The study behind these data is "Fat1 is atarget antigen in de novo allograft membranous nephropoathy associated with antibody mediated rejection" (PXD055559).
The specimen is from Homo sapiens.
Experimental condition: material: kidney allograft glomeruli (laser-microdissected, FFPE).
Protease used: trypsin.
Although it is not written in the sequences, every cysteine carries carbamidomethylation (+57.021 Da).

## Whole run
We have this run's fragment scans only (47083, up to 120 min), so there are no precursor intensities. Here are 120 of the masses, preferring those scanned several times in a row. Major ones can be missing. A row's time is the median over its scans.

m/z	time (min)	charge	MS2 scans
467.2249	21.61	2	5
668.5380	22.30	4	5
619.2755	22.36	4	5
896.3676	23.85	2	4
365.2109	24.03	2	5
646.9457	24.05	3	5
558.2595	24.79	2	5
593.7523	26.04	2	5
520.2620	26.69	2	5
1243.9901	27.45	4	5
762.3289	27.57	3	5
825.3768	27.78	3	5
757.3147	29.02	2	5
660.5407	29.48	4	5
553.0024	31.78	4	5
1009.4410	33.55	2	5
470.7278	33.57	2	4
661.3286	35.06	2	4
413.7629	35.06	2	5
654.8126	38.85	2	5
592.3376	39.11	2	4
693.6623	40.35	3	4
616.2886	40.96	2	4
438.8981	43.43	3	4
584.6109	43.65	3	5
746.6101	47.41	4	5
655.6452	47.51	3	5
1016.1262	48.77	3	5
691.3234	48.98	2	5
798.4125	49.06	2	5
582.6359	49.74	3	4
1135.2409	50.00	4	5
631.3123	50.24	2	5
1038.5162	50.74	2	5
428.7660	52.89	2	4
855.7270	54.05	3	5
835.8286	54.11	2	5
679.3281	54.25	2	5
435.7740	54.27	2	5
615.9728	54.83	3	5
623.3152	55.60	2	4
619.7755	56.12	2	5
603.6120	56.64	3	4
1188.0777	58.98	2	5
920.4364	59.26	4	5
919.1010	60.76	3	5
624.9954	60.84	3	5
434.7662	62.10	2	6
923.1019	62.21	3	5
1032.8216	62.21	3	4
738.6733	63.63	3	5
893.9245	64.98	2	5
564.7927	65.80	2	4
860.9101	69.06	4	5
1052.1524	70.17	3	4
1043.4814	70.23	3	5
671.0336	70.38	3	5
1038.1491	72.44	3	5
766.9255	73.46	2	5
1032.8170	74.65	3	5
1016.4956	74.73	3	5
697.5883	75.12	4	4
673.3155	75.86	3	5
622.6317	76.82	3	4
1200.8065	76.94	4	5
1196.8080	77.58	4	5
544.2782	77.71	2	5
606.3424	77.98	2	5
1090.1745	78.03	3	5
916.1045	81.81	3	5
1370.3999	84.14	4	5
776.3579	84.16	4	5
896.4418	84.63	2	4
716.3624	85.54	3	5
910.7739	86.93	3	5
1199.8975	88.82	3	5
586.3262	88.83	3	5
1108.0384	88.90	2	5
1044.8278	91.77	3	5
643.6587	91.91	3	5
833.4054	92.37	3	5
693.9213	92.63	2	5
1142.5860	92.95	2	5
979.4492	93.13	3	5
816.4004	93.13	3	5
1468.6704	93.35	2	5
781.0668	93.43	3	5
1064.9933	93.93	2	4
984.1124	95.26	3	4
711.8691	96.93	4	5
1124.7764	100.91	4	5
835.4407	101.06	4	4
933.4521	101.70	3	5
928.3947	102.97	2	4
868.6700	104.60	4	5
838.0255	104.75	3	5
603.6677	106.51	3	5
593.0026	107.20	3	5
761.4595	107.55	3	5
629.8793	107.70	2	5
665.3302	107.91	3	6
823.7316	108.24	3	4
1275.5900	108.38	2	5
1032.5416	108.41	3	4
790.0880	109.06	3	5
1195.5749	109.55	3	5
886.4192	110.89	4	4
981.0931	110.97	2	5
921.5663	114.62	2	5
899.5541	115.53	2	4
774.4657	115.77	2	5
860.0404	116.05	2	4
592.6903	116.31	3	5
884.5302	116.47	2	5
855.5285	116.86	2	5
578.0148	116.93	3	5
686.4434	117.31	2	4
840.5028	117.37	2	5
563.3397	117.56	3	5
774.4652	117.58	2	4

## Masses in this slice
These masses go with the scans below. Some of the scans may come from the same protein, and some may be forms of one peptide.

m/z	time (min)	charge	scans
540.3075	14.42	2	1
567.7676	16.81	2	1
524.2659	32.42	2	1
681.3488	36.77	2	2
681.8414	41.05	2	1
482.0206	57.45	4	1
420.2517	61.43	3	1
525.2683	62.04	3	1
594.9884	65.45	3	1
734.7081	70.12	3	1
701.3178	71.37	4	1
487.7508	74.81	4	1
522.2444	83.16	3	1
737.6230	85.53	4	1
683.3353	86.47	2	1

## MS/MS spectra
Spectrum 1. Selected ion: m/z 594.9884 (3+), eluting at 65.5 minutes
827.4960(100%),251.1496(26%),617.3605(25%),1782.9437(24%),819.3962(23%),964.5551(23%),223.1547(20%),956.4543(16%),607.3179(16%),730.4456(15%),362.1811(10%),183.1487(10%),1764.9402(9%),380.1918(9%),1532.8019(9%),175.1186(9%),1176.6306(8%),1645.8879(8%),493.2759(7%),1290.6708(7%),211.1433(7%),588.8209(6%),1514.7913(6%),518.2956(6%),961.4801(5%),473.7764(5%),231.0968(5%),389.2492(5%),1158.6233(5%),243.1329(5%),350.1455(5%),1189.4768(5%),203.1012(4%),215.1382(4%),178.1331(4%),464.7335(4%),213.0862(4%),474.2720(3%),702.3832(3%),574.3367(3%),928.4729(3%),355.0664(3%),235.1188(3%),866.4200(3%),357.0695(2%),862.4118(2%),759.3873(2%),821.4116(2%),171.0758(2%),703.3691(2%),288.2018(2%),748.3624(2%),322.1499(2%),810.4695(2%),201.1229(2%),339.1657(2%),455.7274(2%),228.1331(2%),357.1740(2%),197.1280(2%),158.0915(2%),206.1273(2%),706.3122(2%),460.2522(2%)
Candidate: HLEINPDHPIVETLR
Certainty: confident, 99%
From: Heat shock protein HSP 90-beta (HSP90AB1, P08238)
Assignments: y1-NH3 at 158.0915; y1 at 175.1186; PI-CO internal at 183.1487; TL-H2O internal at 197.1280; ET-CO internal at 203.1012; PI internal at 211.1433; PD internal at 213.0862; TL internal at 215.1382; a2 at 223.1547; IN internal at 228.1331; ET internal at 231.0968; HP internal at 235.1188; LE internal at 243.1329; b2 at 251.1496; y2 at 288.2018; EIN-H2O internal at 339.1657; PDH internal at 350.1455; EIN internal at 357.1740; b3-H2O at 362.1811; b3 at 380.1918; y3 at 389.2492; y8-H2O^2 at 473.7764; y8-NH3^2 at 474.2720; b4 at 493.2759; y4 at 518.2956; y10^2 at 588.8209; b5 at 607.3179; y5 at 617.3605; y12^2 at 702.3832; y6 at 730.4456; y7-NH3 at 810.4695; b7 at 819.3962; y7 at 827.4960; b8 at 956.4543; y8 at 964.5551; y10-H2O at 1158.6233; y10 at 1176.6306; y11 at 1290.6708; y13-H2O at 1514.7913; y13 at 1532.8019; y14 at 1645.8879; precursor at 1782.9437

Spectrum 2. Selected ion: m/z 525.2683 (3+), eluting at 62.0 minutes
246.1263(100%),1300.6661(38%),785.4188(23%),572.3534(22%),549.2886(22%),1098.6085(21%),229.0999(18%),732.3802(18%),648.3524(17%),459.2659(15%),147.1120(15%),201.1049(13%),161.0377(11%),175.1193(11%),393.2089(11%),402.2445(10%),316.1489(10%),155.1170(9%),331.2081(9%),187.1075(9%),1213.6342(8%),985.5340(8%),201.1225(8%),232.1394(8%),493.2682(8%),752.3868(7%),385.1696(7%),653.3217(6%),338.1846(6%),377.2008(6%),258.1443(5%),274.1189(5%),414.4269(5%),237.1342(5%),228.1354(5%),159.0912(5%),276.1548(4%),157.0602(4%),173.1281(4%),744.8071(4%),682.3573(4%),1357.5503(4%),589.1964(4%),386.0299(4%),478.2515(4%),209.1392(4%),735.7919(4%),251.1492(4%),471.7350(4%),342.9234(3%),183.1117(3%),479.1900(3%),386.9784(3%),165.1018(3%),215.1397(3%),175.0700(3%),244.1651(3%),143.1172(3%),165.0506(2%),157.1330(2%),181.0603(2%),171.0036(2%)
Candidate: CISDLSLHVATTEK
Certainty: confident, 99%
From: Integrin alpha-1 (ITGA1, P56199)
Assignments: y1 at 147.1120; IS-CO internal at 173.1281; IS-H2O internal at 183.1117; IS internal at 201.1225; HV-CO internal at 209.1392; HV internal at 237.1342; a2 at 246.1263; LH internal at 251.1492; y2-H2O at 258.1443; b2 at 274.1189; y2 at 276.1548; ISD internal at 316.1489; y3 at 377.2008; y7^2 at 393.2089; y4 at 478.2515; y9^2 at 493.2682; y5 at 549.2886; y6 at 648.3524; y7 at 785.4188; y9 at 985.5340; y10 at 1098.6085; y11 at 1213.6342; y12 at 1300.6661

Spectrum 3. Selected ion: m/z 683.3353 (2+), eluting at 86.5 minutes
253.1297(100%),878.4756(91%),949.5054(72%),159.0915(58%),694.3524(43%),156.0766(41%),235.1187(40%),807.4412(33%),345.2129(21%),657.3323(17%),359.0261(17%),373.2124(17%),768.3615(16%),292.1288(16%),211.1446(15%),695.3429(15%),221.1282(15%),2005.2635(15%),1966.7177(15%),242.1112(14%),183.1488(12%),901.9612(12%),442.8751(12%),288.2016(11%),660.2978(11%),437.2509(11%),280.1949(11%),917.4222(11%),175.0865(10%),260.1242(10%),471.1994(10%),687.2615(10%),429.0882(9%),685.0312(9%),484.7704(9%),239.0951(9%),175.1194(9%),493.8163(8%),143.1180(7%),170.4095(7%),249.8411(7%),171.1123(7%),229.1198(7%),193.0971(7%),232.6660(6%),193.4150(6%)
Candidate: unassigned

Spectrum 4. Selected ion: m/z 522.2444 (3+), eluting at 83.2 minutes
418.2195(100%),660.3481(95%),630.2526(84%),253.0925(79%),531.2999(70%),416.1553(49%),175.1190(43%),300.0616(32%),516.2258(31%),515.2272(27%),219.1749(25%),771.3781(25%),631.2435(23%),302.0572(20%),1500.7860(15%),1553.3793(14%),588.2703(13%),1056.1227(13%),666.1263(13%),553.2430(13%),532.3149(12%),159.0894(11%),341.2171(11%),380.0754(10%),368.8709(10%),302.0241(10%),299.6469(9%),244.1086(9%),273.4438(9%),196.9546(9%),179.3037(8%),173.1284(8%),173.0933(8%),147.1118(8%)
Candidate: DHYVDFQELGWR
Certainty: confident, 99%
From: Inhibin beta E chain (INHBE, P58166)
Assignments: immonium W at 159.0894; y1 at 175.1190; GW internal at 244.1086; b2 at 253.0925; b3 at 416.1553; y3 at 418.2195; b4 at 515.2272; y4 at 531.2999; b5 at 630.2526; y5 at 660.3481; y6-NH3 at 771.3781

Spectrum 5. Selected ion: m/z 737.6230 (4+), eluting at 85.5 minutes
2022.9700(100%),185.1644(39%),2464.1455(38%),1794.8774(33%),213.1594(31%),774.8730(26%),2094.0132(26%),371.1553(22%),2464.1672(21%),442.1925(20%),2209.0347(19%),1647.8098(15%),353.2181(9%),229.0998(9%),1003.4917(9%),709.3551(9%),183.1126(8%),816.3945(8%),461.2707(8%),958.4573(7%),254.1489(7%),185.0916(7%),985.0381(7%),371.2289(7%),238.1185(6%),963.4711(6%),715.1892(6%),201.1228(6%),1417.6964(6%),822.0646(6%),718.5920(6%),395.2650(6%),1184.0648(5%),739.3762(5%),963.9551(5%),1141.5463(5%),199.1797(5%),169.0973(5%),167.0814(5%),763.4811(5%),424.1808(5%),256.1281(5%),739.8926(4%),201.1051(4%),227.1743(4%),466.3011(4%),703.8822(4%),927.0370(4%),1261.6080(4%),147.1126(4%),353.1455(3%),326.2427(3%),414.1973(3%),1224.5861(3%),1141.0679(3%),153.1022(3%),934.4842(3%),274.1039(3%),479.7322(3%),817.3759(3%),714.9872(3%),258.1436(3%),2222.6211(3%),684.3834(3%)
Candidate: VIISAPSADAPMFVMGVNHEK[Methyl]YDNSLK
Certainty: leaning, 65%
Other possibilities: VIISAPSADAPMFVMGVNHE[Methyl]KYDNSLK (doubtful, 15%); VIISAPSADAPMFVMGVNHEKYD[Methyl]NSLK (doubtful, 10%)
From: Glyceraldehyde-3-phosphate dehydrogenase (GAPDH, P04406)
Assignments, assuming the first: y1 at 147.1126; PS-H2O internal at 167.0814; AP internal at 169.0973; IS-H2O internal at 183.1126; PS internal at 185.0916; a2 at 185.1644; II-CO internal at 199.1797; PM-CO internal at 201.1051; IS internal at 201.1228; b2 at 213.1594; II internal at 227.1743; PM internal at 229.0998; SAP-H2O internal at 238.1185; SAP internal at 256.1281; SAD internal at 274.1039; b3 at 326.2427; PSAD internal at 371.1553; b4-H2O at 395.2650; PSADA internal at 442.1925; y4 at 461.2707; b5-H2O at 466.3011; y12^2 at 709.3551; y13^2 at 774.8730; y22^3 at 822.0646; y16^2 at 963.4711; y21^2 at 1184.0648; y10 at 1261.6080; y12 at 1417.6964; y14 at 1647.8098; y15 at 1794.8774; y17 at 2022.9700; y18 at 2094.0132; y19 at 2209.0347; y22 at 2464.1672

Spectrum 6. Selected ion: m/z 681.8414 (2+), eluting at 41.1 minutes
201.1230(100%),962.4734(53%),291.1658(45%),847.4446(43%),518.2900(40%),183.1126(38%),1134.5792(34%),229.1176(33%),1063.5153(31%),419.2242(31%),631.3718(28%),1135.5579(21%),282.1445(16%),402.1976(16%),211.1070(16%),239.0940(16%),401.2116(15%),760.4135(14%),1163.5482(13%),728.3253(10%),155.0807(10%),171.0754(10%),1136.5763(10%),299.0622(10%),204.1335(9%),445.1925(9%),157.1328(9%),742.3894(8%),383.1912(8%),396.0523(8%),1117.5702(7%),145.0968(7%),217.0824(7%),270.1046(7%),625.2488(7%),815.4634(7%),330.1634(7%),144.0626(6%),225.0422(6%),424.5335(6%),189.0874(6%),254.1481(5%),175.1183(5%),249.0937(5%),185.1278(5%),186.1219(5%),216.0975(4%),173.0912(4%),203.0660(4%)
Candidate: EVATN[Deamidated]SELVQSGK
Certainty: confident, 99%
From: Keratin, type I cytoskeletal 14 (KRT14, P02533) (or a close relative), a common contaminant
Assignments: AT-CO internal at 145.0968; AT-H2O internal at 155.0807; AT internal at 173.0912; y2-H2O at 186.1219; TN[Deamidated]-CO internal at 189.0874; a2 at 201.1230; N[Deamidated]S internal at 203.0660; y2 at 204.1335; b2-H2O at 211.1070; QS internal at 216.0975; TN[Deamidated] internal at 217.0824; b2 at 229.1176; b3-H2O at 282.1445; y3 at 291.1658; SEL internal at 330.1634; b4-H2O at 383.1912; y4-H2O at 401.2116; y4-NH3 at 402.1976; y4 at 419.2242; N[Deamidated]SEL internal at 445.1925; y5 at 518.2900; y6 at 631.3718; y7 at 760.4135; y8 at 847.4446; y9 at 962.4734; y10 at 1063.5153

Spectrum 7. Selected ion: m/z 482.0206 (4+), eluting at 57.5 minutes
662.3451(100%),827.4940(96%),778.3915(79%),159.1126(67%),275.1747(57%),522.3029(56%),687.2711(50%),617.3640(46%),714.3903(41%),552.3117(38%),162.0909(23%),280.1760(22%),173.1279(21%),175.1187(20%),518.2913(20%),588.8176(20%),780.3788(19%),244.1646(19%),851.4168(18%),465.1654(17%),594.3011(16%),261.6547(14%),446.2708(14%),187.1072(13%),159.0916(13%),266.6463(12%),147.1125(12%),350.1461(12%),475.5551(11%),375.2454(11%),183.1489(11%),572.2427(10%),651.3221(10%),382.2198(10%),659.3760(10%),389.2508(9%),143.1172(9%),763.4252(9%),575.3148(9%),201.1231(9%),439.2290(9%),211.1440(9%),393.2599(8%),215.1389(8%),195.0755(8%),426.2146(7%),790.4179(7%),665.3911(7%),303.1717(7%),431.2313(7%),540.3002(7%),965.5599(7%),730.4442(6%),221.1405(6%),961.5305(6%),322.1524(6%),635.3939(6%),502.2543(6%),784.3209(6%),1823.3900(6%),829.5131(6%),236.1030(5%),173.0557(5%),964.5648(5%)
Compared with scan 1, the neutral mass is about 142.11 Da heavier. Recurring here: scan 1's y1, y3, y4, y5, y6, y7, y8 and y10^2. Moved by the same mass: that scan's b2 to 393.2599 (b3 here), b3 to 522.3029 (b4 here), b4 to 635.3939 (b5 here).
Candidate: K[Methyl]HLEINPDHPIVETLR
Certainty: fairly confident, 90%
From: Heat shock protein HSP 90-beta (HSP90AB1, P08238)
Assignments: y1 at 175.1187; b4^2 at 261.6547; b2 at 280.1760; PDH internal at 350.1461; b3-H2O at 375.2454; y3 at 389.2508; b3 at 393.2599; y4 at 518.2913; b4 at 522.3029; y9^2 at 540.3002; y10^2 at 588.8176; y5 at 617.3640; b5 at 635.3939; y6 at 730.4442; y7 at 827.4940; y8 at 964.5648

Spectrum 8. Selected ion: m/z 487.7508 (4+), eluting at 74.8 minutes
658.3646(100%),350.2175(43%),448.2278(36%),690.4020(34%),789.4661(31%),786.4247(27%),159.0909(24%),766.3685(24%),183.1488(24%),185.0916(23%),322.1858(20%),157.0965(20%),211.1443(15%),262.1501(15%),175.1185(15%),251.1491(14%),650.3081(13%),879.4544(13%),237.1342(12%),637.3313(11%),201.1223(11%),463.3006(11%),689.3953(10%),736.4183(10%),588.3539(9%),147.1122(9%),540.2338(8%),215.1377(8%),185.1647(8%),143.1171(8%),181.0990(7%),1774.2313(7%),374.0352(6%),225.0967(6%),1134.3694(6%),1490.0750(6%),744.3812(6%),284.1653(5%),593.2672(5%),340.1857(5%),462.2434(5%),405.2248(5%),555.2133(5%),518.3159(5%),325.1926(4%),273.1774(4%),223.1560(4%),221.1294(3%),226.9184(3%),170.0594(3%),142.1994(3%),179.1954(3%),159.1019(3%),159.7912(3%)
Candidate: LVHLWSSDSHQPLWSR
Certainty: confident, 99%
From: Echinoderm microtubule-associated protein-like 2 (EML2, O95834)
Assignments: immonium W at 159.0909; y1 at 175.1185; PL-CO internal at 183.1488; a2 at 185.1647; PL internal at 211.1443; HL-CO internal at 223.1560; SH internal at 225.0967; VH internal at 237.1342; HL internal at 251.1491; y2 at 262.1501; b5^2 at 325.1926; b3 at 350.2175; y3 at 448.2278; y7^2 at 462.2434; b4 at 463.3006; y11^2 at 650.3081; y5 at 658.3646; b6 at 736.4183; y6 at 786.4247

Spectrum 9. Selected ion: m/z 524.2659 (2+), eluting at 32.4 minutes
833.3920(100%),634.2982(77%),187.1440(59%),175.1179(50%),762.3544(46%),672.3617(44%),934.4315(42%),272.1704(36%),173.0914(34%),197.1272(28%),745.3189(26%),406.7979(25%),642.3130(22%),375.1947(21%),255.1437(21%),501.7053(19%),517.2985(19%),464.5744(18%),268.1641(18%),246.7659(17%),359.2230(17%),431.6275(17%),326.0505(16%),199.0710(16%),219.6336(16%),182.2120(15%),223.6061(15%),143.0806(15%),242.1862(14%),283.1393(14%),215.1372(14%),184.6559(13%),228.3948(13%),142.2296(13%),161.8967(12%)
Candidate: LTAQCVAER
Certainty: confident, 99%
From: TGF-beta receptor type-2 (TGFBR2, P37173)
Assignments: TA internal at 173.0914; y1 at 175.1179; a2 at 187.1440; b2-H2O at 197.1272; b2 at 215.1372; b3-H2O at 268.1641; y3 at 375.1947; y5 at 634.2982; y6-NH3 at 745.3189; y6 at 762.3544; y7 at 833.3920; y8 at 934.4315

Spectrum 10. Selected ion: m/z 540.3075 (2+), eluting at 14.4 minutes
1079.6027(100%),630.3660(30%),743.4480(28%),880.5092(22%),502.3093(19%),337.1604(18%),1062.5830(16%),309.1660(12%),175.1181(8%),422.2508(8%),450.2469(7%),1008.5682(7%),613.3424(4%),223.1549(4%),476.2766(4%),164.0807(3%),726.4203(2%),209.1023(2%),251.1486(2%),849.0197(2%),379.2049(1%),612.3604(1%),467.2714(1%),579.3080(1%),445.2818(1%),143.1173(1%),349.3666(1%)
Candidate: AGAHLQGGAK[Methyl]R
Certainty: fairly confident, 85%
From: Glyceraldehyde-3-phosphate dehydrogenase (GAPDH, P04406)
Assignments: y1 at 175.1181; AH internal at 209.1023; HL-CO internal at 223.1549; HL internal at 251.1486; a4 at 309.1660; b4 at 337.1604; HLQ internal at 379.2049; a5 at 422.2508; y4 at 445.2818; b5 at 450.2469; y9^2 at 476.2766; y5 at 502.3093; y6-NH3 at 613.3424; y6 at 630.3660; y7-NH3 at 726.4203; y7 at 743.4480; y8 at 880.5092; y10 at 1008.5682; precursor at 1079.6027

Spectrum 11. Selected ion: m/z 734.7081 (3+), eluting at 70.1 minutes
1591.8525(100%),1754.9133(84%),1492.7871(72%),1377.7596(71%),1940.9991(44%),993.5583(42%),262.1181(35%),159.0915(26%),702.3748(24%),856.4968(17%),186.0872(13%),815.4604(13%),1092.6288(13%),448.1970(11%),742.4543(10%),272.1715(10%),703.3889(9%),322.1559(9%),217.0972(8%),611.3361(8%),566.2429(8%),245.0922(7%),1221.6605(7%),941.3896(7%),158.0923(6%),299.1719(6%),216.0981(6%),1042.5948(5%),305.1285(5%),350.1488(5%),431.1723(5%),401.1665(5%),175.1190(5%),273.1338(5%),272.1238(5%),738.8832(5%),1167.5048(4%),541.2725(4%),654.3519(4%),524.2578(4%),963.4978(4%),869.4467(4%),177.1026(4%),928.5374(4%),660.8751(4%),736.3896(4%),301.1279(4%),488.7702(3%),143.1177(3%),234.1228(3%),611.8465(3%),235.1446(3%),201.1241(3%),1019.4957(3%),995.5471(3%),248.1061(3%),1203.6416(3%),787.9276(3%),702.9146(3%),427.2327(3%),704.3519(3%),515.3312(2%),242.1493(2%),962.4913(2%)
Candidate: FNWYVDGVEVHNAK[Acetyl]TKPR
Certainty: tentative, 55%
Other possibilities: FNWYVDGVEVHNAKTK[Acetyl]PR (doubtful, 30%)
From: Immunoglobulin gamma-1 heavy chain (P0DOX5) (or a close relative)
Assignments, assuming the first: immonium K(ac) at 143.1177; y1-NH3 at 158.0923; immonium W at 159.0915; y1 at 175.1190; NA internal at 186.0872; a2 at 234.1228; AK[Acetyl] internal at 242.1493; b2-NH3 at 245.0922; b2 at 262.1181; VDG internal at 272.1238; y2 at 272.1715; NW-CO internal at 273.1338; NW internal at 301.1279; WY-CO internal at 322.1559; WY internal at 350.1488; DGVE internal at 401.1665; b3-NH3 at 431.1723; b3 at 448.1970; y8-NH3^2 at 488.7702; y10^2 at 611.3361; y11^2 at 660.8751; y6 at 742.4543; y7 at 856.4968; y15-NH3^2 at 869.4467; y16-NH3^2 at 962.4913; y8 at 993.5583; y9 at 1092.6288; y10 at 1221.6605; y12 at 1377.7596; y13 at 1492.7871; y14 at 1591.8525; y15 at 1754.9133; y16 at 1940.9991

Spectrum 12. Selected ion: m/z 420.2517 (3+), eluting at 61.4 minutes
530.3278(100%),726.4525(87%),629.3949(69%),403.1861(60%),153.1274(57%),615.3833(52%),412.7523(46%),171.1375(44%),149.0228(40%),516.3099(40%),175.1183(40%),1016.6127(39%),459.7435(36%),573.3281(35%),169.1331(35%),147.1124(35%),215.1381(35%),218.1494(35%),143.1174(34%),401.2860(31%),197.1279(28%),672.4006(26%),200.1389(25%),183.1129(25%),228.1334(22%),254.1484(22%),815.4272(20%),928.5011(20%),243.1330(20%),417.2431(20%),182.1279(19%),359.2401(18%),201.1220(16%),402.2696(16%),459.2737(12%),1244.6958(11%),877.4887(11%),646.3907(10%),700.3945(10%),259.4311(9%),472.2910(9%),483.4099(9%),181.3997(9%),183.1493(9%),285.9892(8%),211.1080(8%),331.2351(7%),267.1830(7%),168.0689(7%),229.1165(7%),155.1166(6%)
Candidate: IEVEK[Methyl]PFAIAK
Certainty: leaning, 70%
Other possibilities: IEVE[Methyl]KPFAIAK (doubtful, 15%)
From: Peptidyl-prolyl cis-trans isomerase B (PPIB, P23284)
Assignments, assuming the first: y1 at 147.1124; y2-H2O at 200.1389; y2-NH3 at 201.1220; a2 at 215.1381; y2 at 218.1494; b2 at 243.1330; y3 at 331.2351; y4 at 402.2696; y8^2 at 459.2737; y10^2 at 573.3281; y6 at 646.3907; b8 at 928.5011; y9 at 1016.6127

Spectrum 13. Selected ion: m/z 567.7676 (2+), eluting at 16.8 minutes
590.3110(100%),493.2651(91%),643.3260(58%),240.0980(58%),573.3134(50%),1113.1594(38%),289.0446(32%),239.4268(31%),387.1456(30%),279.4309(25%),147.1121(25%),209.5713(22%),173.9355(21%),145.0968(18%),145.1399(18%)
Candidate: EQEGTPSASTK
Certainty: fairly confident, 90%
From: Caskin-2 (CASKIN2, Q8WXE0)
Assignments: y1 at 147.1121; b2-H2O at 240.0980; b3 at 387.1456; y5 at 493.2651; y6 at 590.3110

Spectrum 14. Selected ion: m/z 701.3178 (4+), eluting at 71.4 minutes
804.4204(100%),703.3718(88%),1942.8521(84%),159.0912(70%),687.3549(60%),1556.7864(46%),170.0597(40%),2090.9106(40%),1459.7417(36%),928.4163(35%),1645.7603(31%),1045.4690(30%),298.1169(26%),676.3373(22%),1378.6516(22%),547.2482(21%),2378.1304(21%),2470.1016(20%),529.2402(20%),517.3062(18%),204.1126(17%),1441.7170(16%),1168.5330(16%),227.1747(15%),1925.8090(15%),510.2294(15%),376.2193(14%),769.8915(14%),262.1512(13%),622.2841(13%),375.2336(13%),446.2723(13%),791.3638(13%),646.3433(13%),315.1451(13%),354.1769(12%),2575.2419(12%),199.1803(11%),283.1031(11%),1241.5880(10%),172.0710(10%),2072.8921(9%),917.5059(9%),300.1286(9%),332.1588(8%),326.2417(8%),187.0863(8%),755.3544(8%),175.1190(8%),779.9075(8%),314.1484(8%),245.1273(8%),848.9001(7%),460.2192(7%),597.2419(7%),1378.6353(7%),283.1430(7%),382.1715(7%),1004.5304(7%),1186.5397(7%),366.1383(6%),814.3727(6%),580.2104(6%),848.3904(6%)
Candidate: WQQGNVFSCSVMHEALHN[Deamidated]HYTQK
Certainty: confident, 98%
From: Immunoglobulin gamma-1 heavy chain (P0DOX5) (or a close relative)
Assignments: immonium W at 159.0912; b2-NH3 at 298.1169; QGN internal at 300.1286; b2 at 315.1451; y3 at 376.2193; y11^3 at 460.2192; b5-NH3 at 597.2419; y5 at 676.3373; y12^2 at 755.3544; y6 at 791.3638; y14^2 at 848.3904; y7 at 928.4163; y17^2 at 1045.4690; y10 at 1241.5880; y11 at 1378.6516; y16-NH3 at 1925.8090; y16 at 1942.8521; y17-NH3 at 2072.8921; y21-H2O at 2470.1016

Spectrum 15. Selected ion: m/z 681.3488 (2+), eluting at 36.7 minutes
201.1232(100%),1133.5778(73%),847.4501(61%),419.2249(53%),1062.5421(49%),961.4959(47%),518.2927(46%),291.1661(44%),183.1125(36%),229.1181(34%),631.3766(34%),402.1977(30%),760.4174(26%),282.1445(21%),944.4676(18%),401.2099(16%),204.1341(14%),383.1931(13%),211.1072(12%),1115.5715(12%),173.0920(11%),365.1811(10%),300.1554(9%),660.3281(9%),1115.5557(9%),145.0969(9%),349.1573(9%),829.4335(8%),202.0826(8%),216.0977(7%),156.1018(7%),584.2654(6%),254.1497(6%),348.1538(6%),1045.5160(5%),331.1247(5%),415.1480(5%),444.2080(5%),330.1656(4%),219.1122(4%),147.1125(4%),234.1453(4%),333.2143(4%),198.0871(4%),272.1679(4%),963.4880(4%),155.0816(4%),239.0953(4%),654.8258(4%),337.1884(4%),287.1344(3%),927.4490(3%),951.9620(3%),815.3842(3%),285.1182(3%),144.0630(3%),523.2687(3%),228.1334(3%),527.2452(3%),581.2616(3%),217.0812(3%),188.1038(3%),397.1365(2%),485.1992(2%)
Relative to scan 6, the neutral mass is about 0.99 Da lighter. The peaks in common include that scan's b2, y2, y3, y4, y5, y6, y7 and y8. Shifted by that mass: that scan's y9 to 961.4959, y10 to 1062.5421.
Candidate: EVATNSELVQSGK
Certainty: confident, 99%
From: Keratin, type I cytoskeletal 14 (KRT14, P02533) (or a close relative), a common contaminant
Assignments: AT-CO internal at 145.0969; y1 at 147.1125; AT-H2O internal at 155.0816; AT internal at 173.0920; TN-CO internal at 188.1038; TN-H2O internal at 198.0871; a2 at 201.1232; NS internal at 202.0826; y2 at 204.1341; b2-H2O at 211.1072; TN internal at 216.0977; SE internal at 217.0812; VQ internal at 228.1334; b2 at 229.1181; b3-H2O at 282.1445; ATN internal at 287.1344; y3 at 291.1661; b3 at 300.1554; SEL internal at 330.1656; NSE internal at 331.1247; b4-H2O at 383.1931; y4-NH3 at 402.1977; y4 at 419.2249; NSEL internal at 444.2080; y5 at 518.2927; b6-H2O at 584.2654; y6 at 631.3766; y7 at 760.4174; y8-H2O at 829.4335; y8 at 847.4501; y9-NH3 at 944.4676; y9 at 961.4959; y10-NH3 at 1045.5160; y10 at 1062.5421; y11-H2O at 1115.5715; y11 at 1133.5778

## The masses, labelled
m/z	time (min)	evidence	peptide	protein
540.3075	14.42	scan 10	AGAHLQGGAK[Methyl]R	GAPDH
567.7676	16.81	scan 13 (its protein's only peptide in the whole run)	EQEGTPSASTK	CASKIN2 (rests on one peptide)
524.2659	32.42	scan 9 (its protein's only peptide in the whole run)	LTAQCVAER	TGFBR2 (rests on one peptide)
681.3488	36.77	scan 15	EVATNSELVQSGK	KRT14 (or a close relative), a contaminant
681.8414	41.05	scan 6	EVATN[Deamidated]SELVQSGK	KRT14 (or a close relative), a contaminant
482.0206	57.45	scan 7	K[Methyl]HLEINPDHPIVETLR	HSP90AB1
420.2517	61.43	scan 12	IEVEK[Methyl]PFAIAK (site uncertain)	PPIB
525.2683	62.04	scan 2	CISDLSLHVATTEK	ITGA1
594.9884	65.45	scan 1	HLEINPDHPIVETLR	HSP90AB1
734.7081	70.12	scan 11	FNWYVDGVEVHNAK[Acetyl]TKPR (site uncertain)	Immunoglobulin gamma-1 heavy chain (P0DOX5) (or a close relative)
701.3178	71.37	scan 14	WQQGNVFSCSVMHEALHN[Deamidated]HYTQK	Immunoglobulin gamma-1 heavy chain (P0DOX5) (or a close relative)
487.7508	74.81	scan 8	LVHLWSSDSHQPLWSR	EML2
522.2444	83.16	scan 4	DHYVDFQELGWR	INHBE
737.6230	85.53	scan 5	VIISAPSADAPMFVMGVNHEK[Methyl]YDNSLK (site uncertain)	GAPDH
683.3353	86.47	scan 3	no label	-

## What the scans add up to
- Scans 1 and 7: 2 peptides of Heat shock protein HSP 90-beta (HSP90AB1, P08238). These scans cover residues 624-639 of its 724 residues.
- Scans 5 and 10: 2 peptides of Glyceraldehyde-3-phosphate dehydrogenase (GAPDH, P04406). These scans cover residues 108-145 of its 335 residues.
- Scans 11 and 14: 2 peptides of Immunoglobulin gamma-1 heavy chain (P0DOX5). These scans cover residues 277-294 and 419-441 of its 449 residues. Each could also come from a close relative.